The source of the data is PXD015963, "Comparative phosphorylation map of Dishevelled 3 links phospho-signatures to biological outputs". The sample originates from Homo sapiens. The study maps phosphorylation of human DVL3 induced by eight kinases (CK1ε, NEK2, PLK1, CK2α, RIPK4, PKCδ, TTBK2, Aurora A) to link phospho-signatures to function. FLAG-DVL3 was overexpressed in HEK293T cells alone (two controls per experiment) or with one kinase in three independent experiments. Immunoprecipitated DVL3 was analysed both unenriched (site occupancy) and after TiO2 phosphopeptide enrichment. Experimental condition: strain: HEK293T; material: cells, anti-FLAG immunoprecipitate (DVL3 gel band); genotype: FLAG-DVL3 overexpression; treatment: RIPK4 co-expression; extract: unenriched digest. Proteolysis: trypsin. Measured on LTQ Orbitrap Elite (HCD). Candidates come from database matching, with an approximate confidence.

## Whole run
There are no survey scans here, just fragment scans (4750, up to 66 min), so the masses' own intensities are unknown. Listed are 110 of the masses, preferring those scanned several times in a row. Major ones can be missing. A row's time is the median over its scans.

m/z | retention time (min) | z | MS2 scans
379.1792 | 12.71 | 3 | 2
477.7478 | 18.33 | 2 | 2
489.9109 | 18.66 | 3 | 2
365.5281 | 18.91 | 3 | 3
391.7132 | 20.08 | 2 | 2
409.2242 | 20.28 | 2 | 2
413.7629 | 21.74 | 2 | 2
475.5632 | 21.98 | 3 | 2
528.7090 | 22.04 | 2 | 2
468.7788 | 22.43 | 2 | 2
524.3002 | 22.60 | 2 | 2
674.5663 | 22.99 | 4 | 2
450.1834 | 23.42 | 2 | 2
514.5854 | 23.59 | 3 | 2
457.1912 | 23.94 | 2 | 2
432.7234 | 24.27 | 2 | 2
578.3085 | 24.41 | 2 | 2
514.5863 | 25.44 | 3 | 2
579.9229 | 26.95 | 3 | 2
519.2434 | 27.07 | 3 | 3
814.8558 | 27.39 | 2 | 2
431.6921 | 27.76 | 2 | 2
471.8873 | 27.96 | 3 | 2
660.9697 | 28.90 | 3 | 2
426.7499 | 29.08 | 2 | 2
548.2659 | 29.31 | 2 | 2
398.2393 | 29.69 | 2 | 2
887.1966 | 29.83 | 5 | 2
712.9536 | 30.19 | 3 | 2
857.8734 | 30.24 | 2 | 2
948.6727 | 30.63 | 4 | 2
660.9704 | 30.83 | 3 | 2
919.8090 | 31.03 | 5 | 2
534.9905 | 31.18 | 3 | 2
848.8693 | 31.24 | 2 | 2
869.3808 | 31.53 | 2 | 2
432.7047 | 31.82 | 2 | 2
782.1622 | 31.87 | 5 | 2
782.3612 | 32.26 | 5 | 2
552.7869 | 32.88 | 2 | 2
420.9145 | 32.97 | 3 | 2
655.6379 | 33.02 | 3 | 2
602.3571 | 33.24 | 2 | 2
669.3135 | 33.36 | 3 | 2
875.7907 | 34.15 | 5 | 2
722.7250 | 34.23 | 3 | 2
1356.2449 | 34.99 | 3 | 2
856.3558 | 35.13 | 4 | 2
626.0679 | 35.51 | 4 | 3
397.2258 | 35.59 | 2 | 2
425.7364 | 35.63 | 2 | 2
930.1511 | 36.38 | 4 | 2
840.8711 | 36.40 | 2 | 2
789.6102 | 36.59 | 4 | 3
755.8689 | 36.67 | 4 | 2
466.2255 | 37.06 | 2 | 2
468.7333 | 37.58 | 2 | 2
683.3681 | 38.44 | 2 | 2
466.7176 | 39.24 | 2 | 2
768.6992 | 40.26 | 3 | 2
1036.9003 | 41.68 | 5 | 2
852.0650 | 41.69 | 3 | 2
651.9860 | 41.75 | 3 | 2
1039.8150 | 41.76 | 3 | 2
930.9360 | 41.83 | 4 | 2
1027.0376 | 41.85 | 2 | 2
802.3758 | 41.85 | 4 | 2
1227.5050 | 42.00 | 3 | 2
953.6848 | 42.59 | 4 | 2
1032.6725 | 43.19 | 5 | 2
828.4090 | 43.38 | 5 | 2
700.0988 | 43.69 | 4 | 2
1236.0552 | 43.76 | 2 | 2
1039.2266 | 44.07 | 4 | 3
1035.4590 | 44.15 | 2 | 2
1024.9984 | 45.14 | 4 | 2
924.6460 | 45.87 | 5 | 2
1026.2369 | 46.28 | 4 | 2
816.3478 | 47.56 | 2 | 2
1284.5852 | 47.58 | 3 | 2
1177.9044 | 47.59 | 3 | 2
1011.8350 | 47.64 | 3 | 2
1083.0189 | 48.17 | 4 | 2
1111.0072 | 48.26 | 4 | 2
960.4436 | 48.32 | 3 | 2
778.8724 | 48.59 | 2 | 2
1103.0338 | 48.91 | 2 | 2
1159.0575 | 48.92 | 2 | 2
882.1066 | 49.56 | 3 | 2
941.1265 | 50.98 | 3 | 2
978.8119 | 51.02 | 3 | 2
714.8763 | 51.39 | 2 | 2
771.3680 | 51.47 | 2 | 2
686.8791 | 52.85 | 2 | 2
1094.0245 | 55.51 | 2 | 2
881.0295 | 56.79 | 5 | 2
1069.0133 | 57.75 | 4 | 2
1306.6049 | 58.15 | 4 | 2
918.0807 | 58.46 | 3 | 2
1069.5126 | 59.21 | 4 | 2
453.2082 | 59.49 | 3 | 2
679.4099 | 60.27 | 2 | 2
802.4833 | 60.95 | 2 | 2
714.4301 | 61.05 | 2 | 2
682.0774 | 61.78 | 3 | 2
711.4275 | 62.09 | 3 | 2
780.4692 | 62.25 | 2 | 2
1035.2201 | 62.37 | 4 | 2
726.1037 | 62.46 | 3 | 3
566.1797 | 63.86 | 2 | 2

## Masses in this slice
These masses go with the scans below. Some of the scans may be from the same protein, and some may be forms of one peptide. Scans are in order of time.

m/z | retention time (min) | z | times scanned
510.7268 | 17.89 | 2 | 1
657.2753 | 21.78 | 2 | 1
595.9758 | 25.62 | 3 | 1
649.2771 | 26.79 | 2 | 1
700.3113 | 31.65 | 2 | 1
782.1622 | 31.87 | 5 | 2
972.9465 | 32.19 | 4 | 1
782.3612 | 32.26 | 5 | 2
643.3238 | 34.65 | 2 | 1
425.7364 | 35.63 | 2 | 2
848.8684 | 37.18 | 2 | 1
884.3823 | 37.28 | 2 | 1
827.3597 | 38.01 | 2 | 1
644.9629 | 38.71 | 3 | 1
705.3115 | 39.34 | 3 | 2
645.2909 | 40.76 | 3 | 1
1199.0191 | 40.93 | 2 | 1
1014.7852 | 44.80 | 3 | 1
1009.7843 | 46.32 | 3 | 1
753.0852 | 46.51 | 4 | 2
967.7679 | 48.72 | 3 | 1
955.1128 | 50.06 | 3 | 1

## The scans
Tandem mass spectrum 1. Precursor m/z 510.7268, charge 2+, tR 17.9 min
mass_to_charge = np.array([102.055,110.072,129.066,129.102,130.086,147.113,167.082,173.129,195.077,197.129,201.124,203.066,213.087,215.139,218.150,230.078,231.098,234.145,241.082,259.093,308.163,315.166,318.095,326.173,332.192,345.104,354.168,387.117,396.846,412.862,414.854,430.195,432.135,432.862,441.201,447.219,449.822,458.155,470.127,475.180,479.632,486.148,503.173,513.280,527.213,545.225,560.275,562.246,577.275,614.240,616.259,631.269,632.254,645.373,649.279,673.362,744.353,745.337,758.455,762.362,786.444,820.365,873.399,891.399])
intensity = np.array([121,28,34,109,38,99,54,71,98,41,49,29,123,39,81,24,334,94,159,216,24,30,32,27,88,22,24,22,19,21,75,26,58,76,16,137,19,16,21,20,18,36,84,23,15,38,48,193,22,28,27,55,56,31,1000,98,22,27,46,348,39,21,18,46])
Annotation: {"a1": 102.055, "y1-H2O": 129.102, "y1-NH3": 130.086, "y1": 147.113, "y2-NH3": 201.124, "int SD": 203.066, "y2": 218.150, "int DN": 230.078, "a2": 231.098, "b2-H2O": 241.082, "b2": 259.093, "y3-NH3": 315.166, "int SDD": 318.095, "y3": 332.192, "int DDN": 345.104, "b3-H2O": 354.168, "y4-NH3": 430.195, "int SDDN": 432.135, "b4-H2O": 441.201, "y4": 447.219, "y5-NH3": 545.225, "y5": 562.246, "y6-H2O": 631.269, "y6-NH3": 632.254, "y6": 649.279, "y7-H2O": 744.353, "y7-NH3": 745.337, "y7": 762.362, "y8-H2O": 873.399, "y8": 891.399}
Top candidate: EEISDDNAK 0.99

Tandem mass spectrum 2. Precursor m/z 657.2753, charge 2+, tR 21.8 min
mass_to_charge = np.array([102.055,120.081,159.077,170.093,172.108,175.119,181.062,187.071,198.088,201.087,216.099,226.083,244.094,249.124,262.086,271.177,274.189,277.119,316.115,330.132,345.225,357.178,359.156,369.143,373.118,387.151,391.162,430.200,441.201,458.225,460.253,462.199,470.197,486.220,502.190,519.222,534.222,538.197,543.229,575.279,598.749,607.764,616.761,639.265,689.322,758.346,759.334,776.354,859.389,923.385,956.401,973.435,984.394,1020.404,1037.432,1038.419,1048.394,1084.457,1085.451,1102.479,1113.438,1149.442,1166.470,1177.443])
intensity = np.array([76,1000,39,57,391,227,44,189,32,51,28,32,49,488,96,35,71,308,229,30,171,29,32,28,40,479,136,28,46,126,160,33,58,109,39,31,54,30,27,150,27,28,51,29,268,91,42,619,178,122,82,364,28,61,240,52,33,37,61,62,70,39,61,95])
Annotation: {"E immonium": 102.055, "F immonium": 120.081, "int DA-CO": 159.077, "y1": 175.119, "int DA": 187.071, "int EN-CO": 216.099, "int EN-H2O": 226.083, "int EN": 244.094, "a2": 249.124, "int NM(+15.99)": 262.086, "y2": 274.189, "b2": 277.119, "y3": 345.225, "b3": 391.162, "y8-CH4SO 2+": 430.200, "y4": 460.253, "y8 2+": 462.199, "y9 2+": 519.222, "b4": 538.197, "y5": 575.279, "y6": 689.322, "y7-H2O": 758.346, "y7-NH3": 759.334, "y7": 776.354, "y8-CH4SO": 859.389, "y8": 923.385, "y9-CH4SO": 973.435, "y9-NH3": 1020.404, "y9": 1037.432, "y10-CH4SO": 1102.479, "y10-NH3": 1149.442, "y10": 1166.470}
Top candidate: FENM(+15.99)SNDDAVR 0.99

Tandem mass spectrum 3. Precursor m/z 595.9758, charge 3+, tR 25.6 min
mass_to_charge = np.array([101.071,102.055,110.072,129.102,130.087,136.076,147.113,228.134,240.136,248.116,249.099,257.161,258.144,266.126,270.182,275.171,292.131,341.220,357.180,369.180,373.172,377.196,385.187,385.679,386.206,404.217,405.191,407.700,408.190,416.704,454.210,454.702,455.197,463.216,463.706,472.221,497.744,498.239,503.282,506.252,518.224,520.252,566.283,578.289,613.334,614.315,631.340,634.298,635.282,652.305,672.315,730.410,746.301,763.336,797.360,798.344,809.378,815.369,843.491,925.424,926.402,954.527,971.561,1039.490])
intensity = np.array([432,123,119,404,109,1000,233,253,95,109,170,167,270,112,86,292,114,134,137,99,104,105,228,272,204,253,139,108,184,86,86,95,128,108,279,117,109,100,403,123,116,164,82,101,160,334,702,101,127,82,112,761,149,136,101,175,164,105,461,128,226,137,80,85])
Annotation: {"a1": 101.071, "E immonium": 102.055, "H immonium": 110.072, "y1-H2O": 129.102, "y1-NH3": 130.087, "Y immonium": 136.076, "y1": 147.113, "int VQ": 228.134, "b2-H2O": 248.116, "b2-NH3": 249.099, "y2-H2O": 257.161, "y2-NH3": 258.144, "b2": 266.126, "y2": 275.171, "int YQ": 292.131, "int QLV": 341.220, "b3-NH3": 377.196, "y3-H2O": 386.206, "y3": 404.217, "b6 2+": 408.190, "b7-H2O 2+": 463.216, "b7-NH3 2+": 463.706, "b7 2+": 472.221, "y4": 503.282, "b8-NH3 2+": 520.252, "b9 2+": 578.289, "y5-H2O": 613.334, "y5-NH3": 614.315, "y5": 631.340, "b5-H2O": 634.298, "b5-NH3": 635.282, "b5": 652.305, "y6": 730.410, "b6-H2O": 797.360, "b6-NH3": 798.344, "b6": 815.369, "y7": 843.491, "b7-H2O": 925.424, "b7-NH3": 926.402, "y8-NH3": 954.527, "y8": 971.561, "b8-NH3": 1039.490}
Top candidate: QHKEEYQLVQVEQK 0.99

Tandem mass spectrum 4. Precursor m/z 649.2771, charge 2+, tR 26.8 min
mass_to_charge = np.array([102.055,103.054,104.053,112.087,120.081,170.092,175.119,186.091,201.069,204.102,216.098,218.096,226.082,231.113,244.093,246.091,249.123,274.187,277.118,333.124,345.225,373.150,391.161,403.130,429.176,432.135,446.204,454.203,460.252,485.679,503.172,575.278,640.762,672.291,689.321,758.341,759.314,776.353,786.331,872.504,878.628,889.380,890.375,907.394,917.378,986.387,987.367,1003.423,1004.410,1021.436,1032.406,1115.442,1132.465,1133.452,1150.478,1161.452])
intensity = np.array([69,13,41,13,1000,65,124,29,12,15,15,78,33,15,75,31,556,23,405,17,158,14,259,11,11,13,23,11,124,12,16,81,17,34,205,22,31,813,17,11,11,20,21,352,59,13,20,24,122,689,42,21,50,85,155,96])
Relative to scan 2, the neutral mass is about 16.00 Da lighter. Shared peaks include scan 2's b3, y1, y2, y3, y4, y5, y6 and y7. Shifted by that mass, divided by the ion's charge: that scan's y8 to 907.394, y8 2+ to 454.203, y9 to 1021.436, y10 to 1150.478.
Annotation: {"E immonium": 102.055, "M immonium": 104.053, "R-NH3 immonium": 112.087, "F immonium": 120.081, "y1": 175.119, "int EN-CO": 216.098, "int NM-CO": 218.096, "int EN-H2O": 226.082, "int EN": 244.093, "int NM": 246.091, "a2": 249.123, "y2": 274.187, "b2": 277.118, "int NMS": 333.124, "y3": 345.225, "b3-H2O": 373.150, "b3": 391.161, "int SNDD": 432.135, "y8 2+": 454.203, "y4": 460.252, "y5": 575.278, "precursor-NH3 2+": 640.762, "y6-NH3": 672.291, "y6": 689.321, "y7-H2O": 758.341, "y7": 776.353, "y8-H2O": 889.380, "y8-NH3": 890.375, "y8": 907.394, "y9-H2O": 1003.423, "y9-NH3": 1004.410, "y9": 1021.436, "y10-H2O": 1132.465, "y10-NH3": 1133.452, "y10": 1150.478}
Top candidate: FENMSNDDAVR 0.99

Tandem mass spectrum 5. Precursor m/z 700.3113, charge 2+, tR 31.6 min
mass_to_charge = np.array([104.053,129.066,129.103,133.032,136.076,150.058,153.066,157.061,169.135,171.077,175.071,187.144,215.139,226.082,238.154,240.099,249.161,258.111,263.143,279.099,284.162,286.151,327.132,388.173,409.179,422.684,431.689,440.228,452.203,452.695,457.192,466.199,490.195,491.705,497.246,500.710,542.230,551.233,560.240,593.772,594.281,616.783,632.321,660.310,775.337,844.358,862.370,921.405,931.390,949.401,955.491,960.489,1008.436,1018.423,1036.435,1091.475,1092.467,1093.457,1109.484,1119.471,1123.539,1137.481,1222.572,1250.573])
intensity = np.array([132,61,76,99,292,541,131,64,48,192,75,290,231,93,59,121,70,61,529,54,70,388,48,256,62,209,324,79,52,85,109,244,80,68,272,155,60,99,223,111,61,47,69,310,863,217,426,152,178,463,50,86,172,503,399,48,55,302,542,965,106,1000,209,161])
Annotation: {"M immonium": 104.053, "Y immonium": 136.076, "y1": 150.058, "int SS-H2O": 157.061, "int SS": 175.071, "int TL-CO": 187.144, "int TL": 215.139, "y2": 263.143, "int YD": 279.099, "b2": 286.151, "b7 2+": 388.173, "b8-H2O 2+": 422.684, "b8 2+": 431.689, "b4": 440.228, "b9-H2O 2+": 466.199, "int PGGYD": 490.195, "b5": 497.246, "b11-H2O 2+": 560.240, "b12-H2O 2+": 616.783, "b6": 660.310, "b7": 775.337, "b8-H2O": 844.358, "b8": 862.370, "a9": 921.405, "b9-H2O": 931.390, "b9": 949.401, "a10": 1008.436, "b10-H2O": 1018.423, "b10": 1036.435, "a11": 1109.484, "b11-H2O": 1119.471, "b11": 1137.481, "a12": 1222.572, "b12": 1250.573}
Top candidate: REPGGYDSSSTLM 0.99

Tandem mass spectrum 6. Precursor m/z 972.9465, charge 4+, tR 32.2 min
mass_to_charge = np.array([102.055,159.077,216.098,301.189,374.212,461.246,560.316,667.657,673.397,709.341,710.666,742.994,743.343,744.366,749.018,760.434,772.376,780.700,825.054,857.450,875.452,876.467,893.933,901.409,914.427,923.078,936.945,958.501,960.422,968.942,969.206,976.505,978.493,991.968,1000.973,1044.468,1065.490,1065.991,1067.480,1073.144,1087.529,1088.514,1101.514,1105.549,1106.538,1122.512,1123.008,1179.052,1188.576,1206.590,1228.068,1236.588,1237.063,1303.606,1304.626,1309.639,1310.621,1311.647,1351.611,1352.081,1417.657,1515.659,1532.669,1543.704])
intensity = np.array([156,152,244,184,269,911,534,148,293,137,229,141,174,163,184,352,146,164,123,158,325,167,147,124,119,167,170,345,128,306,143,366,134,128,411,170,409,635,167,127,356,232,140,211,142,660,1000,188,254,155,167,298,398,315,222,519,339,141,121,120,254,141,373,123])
Annotation: no assignments
Top candidate: none found

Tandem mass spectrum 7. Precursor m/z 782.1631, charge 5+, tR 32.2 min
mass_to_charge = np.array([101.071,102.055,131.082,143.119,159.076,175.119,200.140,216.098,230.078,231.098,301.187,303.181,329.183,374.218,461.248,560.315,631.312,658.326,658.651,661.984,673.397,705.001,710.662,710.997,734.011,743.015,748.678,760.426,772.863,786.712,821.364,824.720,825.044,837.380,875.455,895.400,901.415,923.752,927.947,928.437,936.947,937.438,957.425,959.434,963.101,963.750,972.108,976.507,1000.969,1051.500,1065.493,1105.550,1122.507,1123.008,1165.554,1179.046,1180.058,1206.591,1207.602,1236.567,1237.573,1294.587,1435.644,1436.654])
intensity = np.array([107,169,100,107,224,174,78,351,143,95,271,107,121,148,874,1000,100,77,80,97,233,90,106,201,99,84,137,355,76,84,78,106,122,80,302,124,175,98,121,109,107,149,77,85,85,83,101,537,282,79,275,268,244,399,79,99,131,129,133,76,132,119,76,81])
Annotation: {"Q immonium": 101.071, "E immonium": 102.055, "a2": 131.082, "b2": 159.076, "y1": 175.119, "b3": 216.098, "int DN": 230.078, "int TE": 231.098, "a4": 301.187, "y2": 303.181, "b4": 329.183, "y3": 374.218, "y4": 461.248, "y5": 560.315, "y6": 673.397, "b22 3+": 710.662, "b22 3+ isotope": 710.997, "b23 3+": 748.678, "y7": 760.426, "b25 3+": 824.720, "y8": 875.455, "b20-H2O 2+": 927.947, "b20-NH3 2+": 928.437, "b20 2+": 936.947, "y9": 976.507, "b21 2+": 1000.969, "b22 2+": 1065.493, "y10": 1105.550, "b23 2+": 1122.507, "b23 2+ isotope": 1123.008, "b24 2+": 1179.046, "y11": 1206.591, "y11 isotope": 1207.602, "b25 2+": 1236.567, "y13": 1435.644, "y13 isotope": 1436.654}
Top candidate: TGGIGDSRPPSFHPHAGGGSQENLDNDTETDSLVSAQR 0.99

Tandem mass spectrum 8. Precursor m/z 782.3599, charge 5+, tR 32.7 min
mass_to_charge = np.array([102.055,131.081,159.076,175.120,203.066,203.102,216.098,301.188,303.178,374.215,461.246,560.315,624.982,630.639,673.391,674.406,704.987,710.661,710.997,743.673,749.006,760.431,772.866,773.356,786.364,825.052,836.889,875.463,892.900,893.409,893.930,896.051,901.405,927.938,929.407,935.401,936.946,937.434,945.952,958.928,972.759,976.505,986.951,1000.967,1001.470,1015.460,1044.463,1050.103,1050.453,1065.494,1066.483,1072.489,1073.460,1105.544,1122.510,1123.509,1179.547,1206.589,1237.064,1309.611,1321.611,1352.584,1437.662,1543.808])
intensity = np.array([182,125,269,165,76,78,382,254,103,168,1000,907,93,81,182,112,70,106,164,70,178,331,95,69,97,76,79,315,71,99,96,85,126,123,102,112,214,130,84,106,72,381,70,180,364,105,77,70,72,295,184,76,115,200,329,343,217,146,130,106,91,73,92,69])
Annotation: {"E immonium": 102.055, "a2": 131.081, "b2": 159.076, "y1": 175.120, "int DS": 203.066, "b3": 216.098, "y2": 303.178, "y3": 374.215, "y4": 461.246, "y5": 560.315, "y6": 673.391, "b22 3+": 710.661, "b22 3+ isotope": 710.997, "b23 3+": 749.006, "y7": 760.431, "b25 3+": 825.052, "y8": 875.463, "b19 2+": 893.409, "b27 3+": 901.405, "b20-H2O 2+": 927.938, "b20 2+": 936.946, "y9": 976.505, "b21 2+": 1000.967, "b21 2+ isotope": 1001.470, "b31 3+": 1050.103, "b22 2+": 1065.494, "y10": 1105.544, "b24 2+": 1179.547, "y11": 1206.589, "b25 2+": 1237.064, "b13": 1309.611, "y12": 1321.611}
Top candidate: TGGIGDSRPPSFHPHAGGGSQEN(+0.98)LDNDTETDSLVSAQR 0.35 / TGGIGDSRPPSFHPHAGGGSQENLDN(+0.98)DTETDSLVSAQR 0.15 / none of these 0.50
Too few site-determining ions to place the modification firmly.

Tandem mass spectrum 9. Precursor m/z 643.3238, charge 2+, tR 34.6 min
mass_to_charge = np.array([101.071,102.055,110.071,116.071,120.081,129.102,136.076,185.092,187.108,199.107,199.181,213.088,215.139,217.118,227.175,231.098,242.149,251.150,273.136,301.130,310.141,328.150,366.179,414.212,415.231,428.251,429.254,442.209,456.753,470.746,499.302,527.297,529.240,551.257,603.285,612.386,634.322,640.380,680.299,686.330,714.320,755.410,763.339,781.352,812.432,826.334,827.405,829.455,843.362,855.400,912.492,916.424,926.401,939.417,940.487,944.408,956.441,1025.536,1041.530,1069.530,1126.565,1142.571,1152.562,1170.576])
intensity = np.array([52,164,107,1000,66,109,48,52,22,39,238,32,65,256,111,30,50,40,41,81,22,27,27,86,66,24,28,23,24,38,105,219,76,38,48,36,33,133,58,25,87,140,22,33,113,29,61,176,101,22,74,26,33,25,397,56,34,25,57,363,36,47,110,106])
Annotation: {"Q immonium": 101.071, "E immonium": 102.055, "H immonium": 110.071, "y1": 116.071, "Y immonium": 136.076, "y2-H2O": 199.107, "a2": 199.181, "int ET-H2O": 213.088, "y2": 217.118, "b2": 227.175, "int ET": 231.098, "int HL": 251.150, "int YH-CO": 273.136, "int YH": 301.130, "y3-H2O": 328.150, "int HLD": 366.179, "int IYH": 414.212, "b8 2+": 470.746, "a4": 499.302, "b4": 527.297, "int YHLD": 529.240, "a5": 612.386, "precursor-H2O 2+": 634.322, "b5": 640.380, "b6": 755.410, "b7": 812.432, "a8": 912.492, "b8": 940.487, "a9": 1041.530, "b9": 1069.530, "b10-H2O": 1152.562, "b10": 1170.576}
Top candidate: IIYHLDGQETP 0.99

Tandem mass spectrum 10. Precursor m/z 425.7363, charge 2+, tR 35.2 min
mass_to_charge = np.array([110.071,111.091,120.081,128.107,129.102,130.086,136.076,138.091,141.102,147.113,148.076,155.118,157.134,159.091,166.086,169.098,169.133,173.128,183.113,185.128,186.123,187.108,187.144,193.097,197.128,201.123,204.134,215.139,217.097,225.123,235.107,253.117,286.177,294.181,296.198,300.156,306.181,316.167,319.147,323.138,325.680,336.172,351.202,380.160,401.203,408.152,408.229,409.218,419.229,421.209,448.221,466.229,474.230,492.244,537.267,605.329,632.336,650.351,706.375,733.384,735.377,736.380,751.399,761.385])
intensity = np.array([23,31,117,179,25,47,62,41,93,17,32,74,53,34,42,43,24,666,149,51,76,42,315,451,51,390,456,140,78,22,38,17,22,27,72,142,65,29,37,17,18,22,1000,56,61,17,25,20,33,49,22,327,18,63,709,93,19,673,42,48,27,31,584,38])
Annotation: {"F immonium": 120.081, "int LA-CO": 157.134, "a2": 173.128, "b2-H2O": 183.113, "int LA": 185.128, "y2-H2O": 186.123, "y2-NH3": 187.108, "int TL-CO": 187.144, "int TL-H2O": 197.128, "b2": 201.123, "y2": 204.134, "int TL": 215.139, "int TLA": 286.177, "b3-H2O": 296.198, "int LAD": 300.156, "y6 2+": 325.680, "y3": 351.202, "int TLAD": 401.203, "y4-H2O": 448.221, "y4": 466.229, "y5": 537.267, "y6-H2O": 632.336, "y6": 650.351, "y7-H2O": 733.384, "y7": 751.399}
Top candidate: VTLADFKG 0.99

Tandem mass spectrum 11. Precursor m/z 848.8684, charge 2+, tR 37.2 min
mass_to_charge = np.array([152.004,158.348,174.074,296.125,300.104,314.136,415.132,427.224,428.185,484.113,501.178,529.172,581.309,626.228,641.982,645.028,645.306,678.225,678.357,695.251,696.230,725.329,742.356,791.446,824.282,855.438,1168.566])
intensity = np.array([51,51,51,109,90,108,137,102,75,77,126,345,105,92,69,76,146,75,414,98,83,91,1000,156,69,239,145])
Annotation: {"int PSE-H2O": 296.125, "b2": 300.104, "int PSE": 314.136, "b3": 415.132, "int PSEL": 427.224, "a4": 501.178, "b4": 529.172, "y5-CH4SO": 581.309, "b5": 626.228, "y5": 645.306, "y6-CH4SO": 678.357, "b6-H2O": 695.251, "b6-NH3": 696.230, "y6-NH3": 725.329, "y6": 742.356, "y7-CH4SO": 791.446, "b7-H2O": 824.282, "y7": 855.438, "y10": 1168.566}
Top candidate: C[+125.0477]ADNPSELPPPM[+15.9949]ER 0.90

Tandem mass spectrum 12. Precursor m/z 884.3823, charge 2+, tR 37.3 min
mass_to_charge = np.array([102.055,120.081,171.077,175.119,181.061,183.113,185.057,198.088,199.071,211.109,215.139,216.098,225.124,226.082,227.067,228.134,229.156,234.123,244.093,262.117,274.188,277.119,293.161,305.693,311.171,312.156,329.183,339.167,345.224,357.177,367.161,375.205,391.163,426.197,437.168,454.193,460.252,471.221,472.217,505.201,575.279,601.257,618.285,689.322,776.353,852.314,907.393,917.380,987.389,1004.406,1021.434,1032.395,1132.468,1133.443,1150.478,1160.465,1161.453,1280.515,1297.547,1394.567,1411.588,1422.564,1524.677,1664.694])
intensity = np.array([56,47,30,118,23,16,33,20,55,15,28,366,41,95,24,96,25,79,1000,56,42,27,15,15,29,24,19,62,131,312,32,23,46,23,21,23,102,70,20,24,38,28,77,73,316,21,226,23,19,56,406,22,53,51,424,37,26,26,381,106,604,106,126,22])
Against scan 4, the neutral mass is about 470.21 Da heavier. Recurring here: that scan's y3, y4, y5, y6, y7, y8, y9 and y10.
Annotation: {"E immonium": 102.055, "F immonium": 120.081, "y1": 175.119, "a2": 216.098, "b2-H2O": 226.082, "b2-NH3": 227.067, "int IN": 228.134, "int NF-CO": 234.123, "b2": 244.093, "int NF": 262.117, "y2": 274.188, "int FE": 277.119, "a3": 329.183, "b3-H2O": 339.167, "y3": 345.224, "b3": 357.177, "int INF": 375.205, "int NFE": 391.163, "y4": 460.252, "b4": 471.221, "int NFEN": 505.201, "y5": 575.279, "b5-NH3": 601.257, "b5": 618.285, "y6": 689.322, "y7": 776.353, "y8": 907.393, "y9-NH3": 1004.406, "y9": 1021.434, "y10-H2O": 1132.468, "y10-NH3": 1133.443, "y10": 1150.478, "y11-NH3": 1280.515, "y11": 1297.547, "y12-NH3": 1394.567, "y12": 1411.588, "y13": 1524.677}
Top candidate: NEINFENMSNDDAVR 0.99

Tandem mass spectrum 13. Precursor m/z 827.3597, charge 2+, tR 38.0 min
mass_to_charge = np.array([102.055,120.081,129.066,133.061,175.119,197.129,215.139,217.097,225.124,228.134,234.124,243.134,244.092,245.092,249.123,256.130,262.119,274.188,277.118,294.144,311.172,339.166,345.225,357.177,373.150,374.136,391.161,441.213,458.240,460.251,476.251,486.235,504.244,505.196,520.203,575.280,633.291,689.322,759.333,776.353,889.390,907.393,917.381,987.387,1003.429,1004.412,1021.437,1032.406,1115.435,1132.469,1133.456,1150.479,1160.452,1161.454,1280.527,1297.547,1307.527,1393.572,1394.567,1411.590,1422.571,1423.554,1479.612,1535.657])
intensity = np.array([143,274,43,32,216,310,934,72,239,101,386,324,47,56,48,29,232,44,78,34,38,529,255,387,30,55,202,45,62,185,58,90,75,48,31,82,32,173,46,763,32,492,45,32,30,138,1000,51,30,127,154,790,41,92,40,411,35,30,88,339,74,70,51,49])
Compared with scan 12, this peptide measures about 114.05 Da lighter. Recurring here: that scan's y5, y6, y7, y8, y9, y10, y11 and y12. Shifted by that mass: scan 12's b3 to 243.134 (b2 here), b4 to 357.177 (b3 here), b5 to 504.244 (b4 here).
Annotation: {"a1": 102.055, "F immonium": 120.081, "y1": 175.119, "a2": 215.139, "b2-H2O": 225.124, "int IN": 228.134, "int NF-CO": 234.124, "b2": 243.134, "int EN": 244.092, "int FE-CO": 249.123, "int NF": 262.119, "y2": 274.188, "int FE": 277.118, "b3-H2O": 339.166, "y3": 345.225, "b3": 357.177, "int NFE-H2O": 373.150, "int NFE": 391.161, "y4": 460.251, "a4": 476.251, "b4-H2O": 486.235, "b4": 504.244, "y5": 575.280, "b5": 633.291, "y6": 689.322, "y7-NH3": 759.333, "y7": 776.353, "y8-H2O": 889.390, "y8": 907.393, "y9-H2O": 1003.429, "y9-NH3": 1004.412, "y9": 1021.437, "y10-H2O": 1132.469, "y10-NH3": 1133.456, "y10": 1150.479, "y11-NH3": 1280.527, "y11": 1297.547, "y12-H2O": 1393.572, "y12-NH3": 1394.567, "y12": 1411.590, "b13": 1479.612}
Top candidate: EINFENMSNDDAVR 0.99

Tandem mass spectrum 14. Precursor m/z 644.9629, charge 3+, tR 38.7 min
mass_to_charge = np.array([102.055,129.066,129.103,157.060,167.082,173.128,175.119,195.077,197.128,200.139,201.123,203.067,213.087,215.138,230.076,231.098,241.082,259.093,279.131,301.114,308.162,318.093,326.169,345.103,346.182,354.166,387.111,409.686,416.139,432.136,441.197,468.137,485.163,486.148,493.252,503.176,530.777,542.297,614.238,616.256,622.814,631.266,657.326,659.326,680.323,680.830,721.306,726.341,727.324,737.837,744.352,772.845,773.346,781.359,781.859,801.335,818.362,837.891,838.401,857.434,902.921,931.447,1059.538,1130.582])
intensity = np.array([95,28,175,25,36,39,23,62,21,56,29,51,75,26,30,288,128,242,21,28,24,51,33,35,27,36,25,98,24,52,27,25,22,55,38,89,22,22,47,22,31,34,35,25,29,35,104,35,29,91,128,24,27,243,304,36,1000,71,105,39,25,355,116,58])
Relative to scan 1, the neutral mass is about 912.43 Da heavier. Recurring here: scan 1's b2. Shifted by that mass: that scan's y1 to 1059.538 (y8 here), y2 to 1130.582 (y9 here).
Annotation: {"a1": 102.055, "int IS-CO": 173.128, "y1": 175.119, "int AK": 200.139, "int IS": 201.123, "int SD": 203.067, "int DN": 230.076, "a2": 231.098, "b2-H2O": 241.082, "b2": 259.093, "int DNA": 301.114, "int SDD": 318.093, "int DDN": 345.103, "y3": 346.182, "b3-H2O": 354.166, "y6 2+": 409.686, "int DDNA": 416.139, "int SDDN": 432.136, "b4-H2O": 441.197, "y4": 493.252, "y10 2+": 622.814, "y11 2+": 680.323, "y11 2+ isotope": 680.830, "y5": 721.306, "y12 2+": 737.837, "y13-NH3 2+": 772.845, "y13-NH3 2+ isotope": 773.346, "y13 2+": 781.359, "y13 2+ isotope": 781.859, "y6-NH3": 801.335, "y6": 818.362, "y14 2+": 837.891, "y7": 931.447, "y8": 1059.538, "y9": 1130.582}
Top candidate: EEISDDNAKLPC[+125.0477]FNGR 0.90

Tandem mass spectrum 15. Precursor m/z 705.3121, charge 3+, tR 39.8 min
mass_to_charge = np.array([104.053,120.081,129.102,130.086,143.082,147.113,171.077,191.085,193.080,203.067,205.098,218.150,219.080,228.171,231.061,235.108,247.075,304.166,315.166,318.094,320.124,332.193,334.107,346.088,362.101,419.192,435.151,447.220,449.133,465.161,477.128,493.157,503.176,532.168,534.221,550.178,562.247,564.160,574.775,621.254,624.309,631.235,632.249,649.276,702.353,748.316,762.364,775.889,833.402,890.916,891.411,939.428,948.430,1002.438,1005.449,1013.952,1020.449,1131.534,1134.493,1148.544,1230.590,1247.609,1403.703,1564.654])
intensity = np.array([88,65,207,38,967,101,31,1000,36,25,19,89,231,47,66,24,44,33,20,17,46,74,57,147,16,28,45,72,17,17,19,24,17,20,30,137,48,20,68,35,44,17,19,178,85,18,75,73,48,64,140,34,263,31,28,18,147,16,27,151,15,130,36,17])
Relative to scan 1, this peptide measures about 1093.48 Da heavier. Recurring here: that scan's y1, y2, y3, y4, y5, y6, y7 and y8.
Annotation: {"M immonium": 104.053, "F immonium": 120.081, "y1-H2O": 129.102, "y1-NH3": 130.086, "y1": 147.113, "a2": 191.085, "int SD": 203.067, "int FG": 205.098, "y2": 218.150, "b2": 219.080, "int VK": 228.171, "int DD": 231.061, "int MD": 247.075, "int FGV": 304.166, "y3-NH3": 315.166, "int SDD": 318.094, "int DFG": 320.124, "y3": 332.193, "b3": 334.107, "int DDD": 346.088, "int MDD": 362.101, "int DFGV": 419.192, "int DDFG": 435.151, "y4": 447.220, "b4": 449.133, "int MDDD": 477.128, "int DDDF": 493.157, "y5": 562.247, "b5": 564.160, "y10 2+": 574.775, "y11 2+": 624.309, "y6-NH3": 632.249, "y6": 649.276, "y13 2+": 702.353, "y7": 762.364, "y14 2+": 775.889, "y15 2+": 833.402, "y16 2+": 890.916, "y8": 891.411, "y17-H2O 2+": 939.428, "y17 2+": 948.430, "y9-H2O": 1002.438, "y18 2+": 1013.952, "y9": 1020.449, "y10": 1148.544, "y11-NH3": 1230.590, "y11": 1247.609, "y13": 1403.703}
Top candidate: SMDDDFGVVKEEISDDNAK 0.99

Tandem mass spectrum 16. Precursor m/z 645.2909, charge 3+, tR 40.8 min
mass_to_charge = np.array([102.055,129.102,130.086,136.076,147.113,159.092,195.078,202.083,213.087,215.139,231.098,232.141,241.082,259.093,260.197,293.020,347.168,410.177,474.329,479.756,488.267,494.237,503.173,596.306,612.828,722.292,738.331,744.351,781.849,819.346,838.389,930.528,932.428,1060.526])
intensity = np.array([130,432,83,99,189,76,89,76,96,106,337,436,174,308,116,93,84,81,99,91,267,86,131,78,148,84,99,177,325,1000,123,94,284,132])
Against scan 14, the neutral mass is about 0.98 Da heavier. The peaks in common include that scan's b2. Moved by the same mass, divided by the ion's charge: scan 14's y3 to 347.168, y4 to 494.237, y5 to 722.292, y6 to 819.346, y6 2+ to 410.177.
Annotation: {"a1": 102.055, "a2": 231.098, "y2": 232.141, "b2-H2O": 241.082, "b2": 259.093, "y3": 347.168, "y6 2+": 410.177, "y4": 494.237, "y5": 722.292, "y12 2+": 738.331, "y13 2+": 781.849, "y6": 819.346, "y14 2+": 838.389, "y7": 932.428, "y8": 1060.526}
Top candidate: EEISDDNAKLPC[+125.0477]FN[+0.9840]GR 0.90

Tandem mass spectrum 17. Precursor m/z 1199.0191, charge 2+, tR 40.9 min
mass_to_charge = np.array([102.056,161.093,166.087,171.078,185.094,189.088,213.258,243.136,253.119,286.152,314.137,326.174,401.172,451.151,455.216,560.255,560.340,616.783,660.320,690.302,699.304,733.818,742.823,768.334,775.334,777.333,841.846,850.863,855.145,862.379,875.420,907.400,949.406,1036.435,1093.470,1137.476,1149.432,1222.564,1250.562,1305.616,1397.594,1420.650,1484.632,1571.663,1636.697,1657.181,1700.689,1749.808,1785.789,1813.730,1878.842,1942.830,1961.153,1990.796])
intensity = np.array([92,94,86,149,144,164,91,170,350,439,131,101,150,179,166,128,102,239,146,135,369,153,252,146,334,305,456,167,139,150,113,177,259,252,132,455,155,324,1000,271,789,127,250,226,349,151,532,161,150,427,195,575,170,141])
Compared with scan 5, this peptide measures about 997.42 Da heavier. The peaks in common include scan 5's b2, b6, b7, b8, b9, b10, b11 and b12.
Annotation: {"E immonium": 102.056, "int ST-CO": 161.093, "y1": 166.087, "int ST-H2O": 171.078, "int ST": 189.088, "int EL": 243.136, "y2": 253.119, "b2": 286.152, "int M(+15.99)SSE": 451.151, "y4": 455.216, "b12-H2O 2+": 616.783, "b6": 660.320, "b13-H2O 2+": 690.302, "b13 2+": 699.304, "b14-H2O 2+": 733.818, "b14 2+": 742.823, "b7": 775.334, "b15-H2O 2+": 777.333, "b16-H2O 2+": 841.846, "b16 2+": 850.863, "b8": 862.379, "b17 2+": 907.400, "b9": 949.406, "b10": 1036.435, "b11": 1137.476, "a12": 1222.564, "b12": 1250.562, "b13": 1397.594, "b14": 1484.632, "b15": 1571.663, "b16": 1700.689, "b18-CH4SO": 1878.842, "b18": 1942.830}
Top candidate: REPGGYDSSSTLM(+15.99)SSELETTSF 0.99

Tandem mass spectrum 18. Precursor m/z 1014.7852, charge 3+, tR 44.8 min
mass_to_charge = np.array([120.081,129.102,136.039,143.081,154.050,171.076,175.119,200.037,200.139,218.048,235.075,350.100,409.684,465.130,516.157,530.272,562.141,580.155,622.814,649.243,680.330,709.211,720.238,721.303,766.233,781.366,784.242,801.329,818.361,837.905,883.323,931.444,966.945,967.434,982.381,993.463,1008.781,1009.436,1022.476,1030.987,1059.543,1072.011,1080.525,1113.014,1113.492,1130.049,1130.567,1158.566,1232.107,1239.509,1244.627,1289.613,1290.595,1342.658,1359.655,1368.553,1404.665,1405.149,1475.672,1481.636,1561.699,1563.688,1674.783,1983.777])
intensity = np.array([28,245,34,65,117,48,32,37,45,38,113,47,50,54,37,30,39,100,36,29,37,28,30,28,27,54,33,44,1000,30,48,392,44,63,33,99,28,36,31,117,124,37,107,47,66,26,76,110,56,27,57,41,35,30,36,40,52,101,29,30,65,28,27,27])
Relative to scan 14, the neutral mass is about 1109.47 Da heavier. Shared peaks include that scan's y6 2+, y7, y8, y9, y10 2+, y11 2+, y13 2+ and y14 2+. Shifted by that mass: that scan's b2 to 1368.553 (b12 here).
Annotation: {"F immonium": 120.081, "b2-CH4SO": 171.076, "y1": 175.119, "int AK": 200.139, "b2": 235.075, "b3": 350.100, "y6 2+": 409.684, "b4": 465.130, "b5-CH4SO": 516.157, "y8 2+": 530.272, "b5-H2O": 562.141, "b5": 580.155, "y10 2+": 622.814, "y11 2+": 680.330, "b6-H2O": 709.211, "y5": 721.303, "b7-H2O": 766.233, "y13 2+": 781.366, "b7": 784.242, "y6-NH3": 801.329, "y6": 818.361, "y14 2+": 837.905, "b8": 883.323, "y7": 931.444, "y16 2+": 966.945, "b9": 982.381, "precursor-H2O 3+": 1008.781, "y17-NH3 2+": 1022.476, "y17 2+": 1030.987, "y8": 1059.543, "y18-NH3 2+": 1072.011, "y18 2+": 1080.525, "b20 2+": 1113.014, "y19 2+": 1130.049, "y9": 1130.567, "y20 2+": 1158.566, "y21 2+": 1232.107, "b11": 1239.509, "y10": 1244.627, "y22 2+": 1289.613, "y11": 1359.655, "b12": 1368.553, "y24 2+": 1404.665, "b13": 1481.636, "y13": 1561.699, "y14": 1674.783, "b18": 1983.777}
Top candidate: SM[+15.9949]DDDFGVVKEEISDDNAKLPC[+125.0477]FNGR 0.90

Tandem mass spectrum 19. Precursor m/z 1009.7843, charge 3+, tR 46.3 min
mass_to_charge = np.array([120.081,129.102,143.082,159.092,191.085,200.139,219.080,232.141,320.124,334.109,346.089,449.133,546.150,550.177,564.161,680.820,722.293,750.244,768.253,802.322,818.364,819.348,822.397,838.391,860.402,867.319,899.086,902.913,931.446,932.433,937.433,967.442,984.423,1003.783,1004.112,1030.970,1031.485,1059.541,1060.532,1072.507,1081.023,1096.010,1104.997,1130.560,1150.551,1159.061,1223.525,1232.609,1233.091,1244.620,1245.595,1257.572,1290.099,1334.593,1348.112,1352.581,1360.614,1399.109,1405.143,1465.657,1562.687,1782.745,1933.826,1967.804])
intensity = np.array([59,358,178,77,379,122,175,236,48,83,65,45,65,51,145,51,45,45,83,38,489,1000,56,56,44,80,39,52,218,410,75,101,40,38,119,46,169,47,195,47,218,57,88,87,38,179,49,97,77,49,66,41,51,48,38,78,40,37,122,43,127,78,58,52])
Against scan 16, the neutral mass is about 1093.48 Da heavier. Shared peaks include scan 16's y2, y5, y6, y7, y8 and y14 2+. Shifted by that mass: that scan's b2 to 1352.581 (b12 here).
Annotation: {"F immonium": 120.081, "a2": 191.085, "int AK": 200.139, "b2": 219.080, "y2": 232.141, "int DFG": 320.124, "b3": 334.109, "int DDD": 346.089, "b4": 449.133, "b5-H2O": 546.150, "b5": 564.161, "y11 2+": 680.820, "y5": 722.293, "b7-H2O": 750.244, "b7": 768.253, "y6-NH3": 802.322, "y6": 819.348, "y14 2+": 838.391, "b8": 867.319, "y15 2+": 902.913, "y7": 932.433, "y16 2+": 967.442, "b18 2+": 984.423, "precursor-H2O 3+": 1003.783, "precursor-NH3 3+": 1004.112, "y17 2+": 1031.485, "y8": 1060.532, "y18-NH3 2+": 1072.507, "y18 2+": 1081.023, "b20-H2O 2+": 1096.010, "b20 2+": 1104.997, "y19 2+": 1130.560, "y20-NH3 2+": 1150.551, "y20 2+": 1159.061, "b11": 1223.525, "y21 2+": 1232.609, "y10": 1245.595, "y22 2+": 1290.099, "b12": 1352.581, "y11": 1360.614, "y24 2+": 1405.143, "b13": 1465.657, "y13": 1562.687, "b16": 1782.745, "b18": 1967.804}
Top candidate: SMDDDFGVVKEEISDDNAKLPC[+125.0477]FN[+0.9840]GR 0.90

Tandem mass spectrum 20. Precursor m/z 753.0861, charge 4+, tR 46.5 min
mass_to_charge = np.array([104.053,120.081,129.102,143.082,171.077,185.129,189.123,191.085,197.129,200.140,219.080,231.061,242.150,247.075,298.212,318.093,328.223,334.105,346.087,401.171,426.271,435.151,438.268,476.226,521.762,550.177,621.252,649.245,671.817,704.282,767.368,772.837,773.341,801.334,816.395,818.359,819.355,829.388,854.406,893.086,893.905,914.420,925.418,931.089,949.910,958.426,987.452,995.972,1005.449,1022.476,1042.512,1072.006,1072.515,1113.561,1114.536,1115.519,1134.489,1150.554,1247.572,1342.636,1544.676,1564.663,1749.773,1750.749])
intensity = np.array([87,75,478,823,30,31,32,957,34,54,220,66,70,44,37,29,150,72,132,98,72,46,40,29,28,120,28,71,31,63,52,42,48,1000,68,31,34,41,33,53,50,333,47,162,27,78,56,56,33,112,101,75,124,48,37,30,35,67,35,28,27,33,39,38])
Annotation: {"M immonium": 104.053, "F immonium": 120.081, "a2": 191.085, "int AK": 200.140, "b2": 219.080, "int DD": 231.061, "int MD": 247.075, "int SDD": 318.093, "b3": 334.105, "int DDD": 346.087, "y6 2+": 401.171, "int DDFG": 435.151, "y4": 476.226, "y8 2+": 521.762, "y11 2+": 671.817, "y5": 704.282, "y13 2+": 772.837, "y13 2+ isotope": 773.341, "y6": 801.334, "y14 2+": 829.388, "y22 3+": 854.406, "y15 2+": 893.905, "y7": 914.420, "y24 3+": 931.089, "y16-NH3 2+": 949.910, "y16 2+": 958.426, "y17 2+": 1022.476, "y8": 1042.512, "y18 2+": 1072.006, "y18 2+ isotope": 1072.515, "y9": 1113.561, "y11": 1342.636, "y13": 1544.676}
Top candidate: SMDDDFGVVKEEISDDNAKLPC[+125.0477]FN[-17.0265]GR 0.35 / none of these 0.65

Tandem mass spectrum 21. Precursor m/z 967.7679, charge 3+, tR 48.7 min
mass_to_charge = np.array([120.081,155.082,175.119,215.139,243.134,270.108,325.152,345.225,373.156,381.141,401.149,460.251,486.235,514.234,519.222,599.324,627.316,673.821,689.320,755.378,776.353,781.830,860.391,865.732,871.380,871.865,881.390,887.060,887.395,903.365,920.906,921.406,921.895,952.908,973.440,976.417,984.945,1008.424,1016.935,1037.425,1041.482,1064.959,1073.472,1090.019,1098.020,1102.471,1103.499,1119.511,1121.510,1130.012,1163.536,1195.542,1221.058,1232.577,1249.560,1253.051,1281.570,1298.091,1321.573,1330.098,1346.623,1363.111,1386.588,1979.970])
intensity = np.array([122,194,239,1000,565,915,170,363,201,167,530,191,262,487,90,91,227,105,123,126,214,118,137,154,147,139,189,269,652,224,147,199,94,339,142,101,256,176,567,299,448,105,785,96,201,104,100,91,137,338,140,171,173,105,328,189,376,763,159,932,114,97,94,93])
Compared with scan 2, the neutral mass is about 1587.75 Da heavier. The peaks in common include that scan's y1, y3, y4, y6, y7, y9 and y9 2+.
Annotation: {"F immonium": 120.081, "int PG": 155.082, "y1": 175.119, "a2": 215.139, "b2": 243.134, "int PGD": 270.108, "y3": 345.225, "int PGDM": 401.149, "y4": 460.251, "int PGDML": 514.234, "y9 2+": 519.222, "int PGDMLL": 627.316, "y6": 689.320, "y7": 776.353, "y13 2+": 781.830, "y23 3+": 887.060, "y23 3+ isotope": 887.395, "y15 2+": 903.365, "y16-CH4SO 2+": 920.906, "y16-CH4SO 2+ isotope": 921.406, "y16 2+": 952.908, "y9-CH4SO": 973.440, "y17-NH3 2+": 1008.424, "y17 2+": 1016.935, "y9": 1037.425, "y18-CH4SO 2+": 1041.482, "y18-NH3 2+": 1064.959, "y18 2+": 1073.472, "y19-CH4SO 2+": 1098.020, "y19-NH3 2+": 1121.510, "y19 2+": 1130.012, "y20-CH4SO 2+": 1163.536, "y20 2+": 1195.542, "y21-CH4SO 2+": 1221.058, "y22-CH4SO 2+": 1249.560, "y21 2+": 1253.051, "y22 2+": 1281.570, "y23-CH4SO 2+": 1298.091, "y23-NH3 2+": 1321.573, "y23 2+": 1330.098}
Top candidate: IEPGDMLLQVNEINFENM(+15.99)SNDDAVR with a sodium ion in place of a proton (+21.982 Da) (unlocalised) 0.90

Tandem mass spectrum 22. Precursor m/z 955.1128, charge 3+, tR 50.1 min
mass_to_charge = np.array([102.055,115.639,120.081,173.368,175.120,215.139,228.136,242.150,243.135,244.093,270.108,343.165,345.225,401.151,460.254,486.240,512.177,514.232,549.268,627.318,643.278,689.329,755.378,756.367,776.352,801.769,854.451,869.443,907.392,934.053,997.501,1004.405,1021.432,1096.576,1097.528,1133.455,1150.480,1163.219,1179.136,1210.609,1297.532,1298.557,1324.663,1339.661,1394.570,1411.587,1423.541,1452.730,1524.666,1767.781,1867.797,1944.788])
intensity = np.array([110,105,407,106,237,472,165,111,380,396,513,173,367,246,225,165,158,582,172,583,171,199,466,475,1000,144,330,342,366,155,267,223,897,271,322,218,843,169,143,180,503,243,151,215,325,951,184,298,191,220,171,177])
Against scan 12, the neutral mass is about 1095.57 Da heavier. Shared peaks include that scan's y6, y7, y8, y9, y10, y11, y12 and y13. Shifted by that mass: that scan's b2 to 1339.661 (b12 here), b3 to 1452.730 (b13 here).
Annotation: {"E immonium": 102.055, "F immonium": 120.081, "y1": 175.120, "a2": 215.139, "int QV": 228.136, "int LQ": 242.150, "b2": 243.135, "int NE": 244.093, "int PGD": 270.108, "y3": 345.225, "int PGDM": 401.151, "y4": 460.254, "int PGDML": 514.232, "int PGDMLL": 627.318, "b6": 643.278, "y6": 689.329, "b7": 756.367, "y7": 776.352, "b8": 869.443, "y8": 907.392, "b9": 997.501, "y9-NH3": 1004.405, "y9": 1021.432, "b10": 1096.576, "y10-NH3": 1133.455, "y10": 1150.480, "b11": 1210.609, "y11": 1297.532, "b12": 1339.661, "y12-NH3": 1394.570, "y12": 1411.587, "b13": 1452.730, "y13": 1524.666, "y15": 1767.781}
Top candidate: IEPGDMLLQVNEINFENMSNDDAVR 0.99

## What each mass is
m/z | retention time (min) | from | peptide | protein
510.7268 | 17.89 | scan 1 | EEISDDNAK | DVL3
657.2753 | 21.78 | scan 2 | FENM(+15.99)SNDDAVR | DVL3 (or a close relative)
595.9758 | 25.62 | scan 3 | QHKEEYQLVQVEQK | DDX21
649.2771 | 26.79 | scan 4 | FENMSNDDAVR | DVL3 (or a close relative)
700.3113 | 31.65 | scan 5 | REPGGYDSSSTLM | DVL3
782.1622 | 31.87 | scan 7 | TGGIGDSRPPSFHPHAGGGSQENLDNDTETDSLVSAQR | DVL3
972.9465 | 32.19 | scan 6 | not assigned | -
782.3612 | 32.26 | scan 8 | TGGIGDSRPPSFHPHAGGGSQEN(+0.98)LDNDTETDSLVSAQR (only a guess) | DVL3, if the peptide is right
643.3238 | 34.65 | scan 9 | IIYHLDGQETP | DVL3
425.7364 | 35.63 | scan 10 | VTLADFKG | DVL3
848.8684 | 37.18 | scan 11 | C[+125.0477]ADNPSELPPPM[+15.9949]ER | DVL3
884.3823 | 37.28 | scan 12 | NEINFENMSNDDAVR | DVL3
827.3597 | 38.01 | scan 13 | EINFENMSNDDAVR | DVL3
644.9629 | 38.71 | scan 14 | EEISDDNAKLPC[+125.0477]FNGR | DVL3
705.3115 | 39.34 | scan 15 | SMDDDFGVVKEEISDDNAK | DVL3
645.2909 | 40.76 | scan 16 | EEISDDNAKLPC[+125.0477]FN[+0.9840]GR | DVL3
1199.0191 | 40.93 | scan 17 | REPGGYDSSSTLM(+15.99)SSELETTSF | DVL3
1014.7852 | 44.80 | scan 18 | SM[+15.9949]DDDFGVVKEEISDDNAKLPC[+125.0477]FNGR | DVL3
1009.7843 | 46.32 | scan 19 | SMDDDFGVVKEEISDDNAKLPC[+125.0477]FN[+0.9840]GR | DVL3
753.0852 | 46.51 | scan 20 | SMDDDFGVVKEEISDDNAKLPC[+125.0477]FN[-17.0265]GR (only a guess) | DVL3, if the peptide is right
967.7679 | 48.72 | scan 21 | IEPGDMLLQVNEINFENM(+15.99)SNDDAVR + a sodium ion in place of a proton (+21.982 Da) (site open) | DVL3
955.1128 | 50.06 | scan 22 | IEPGDMLLQVNEINFENMSNDDAVR | DVL3

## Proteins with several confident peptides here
- Scans 1, 2, 4, 5, 7, 9, 10, 11, 12, 13, 14, 15, 16, 17, 18, 19, 21 and 22: 14 peptides of Segment polarity protein dishevelled homolog DVL-3 (DVL3, Q92997). These scans cover residues 6-16, 28-35, 48-73, 92-143, 168-189 and 293-317 of its 716 residues. 1 of the peptides could also come from a close relative. Scans 8 and 20 may belong here too.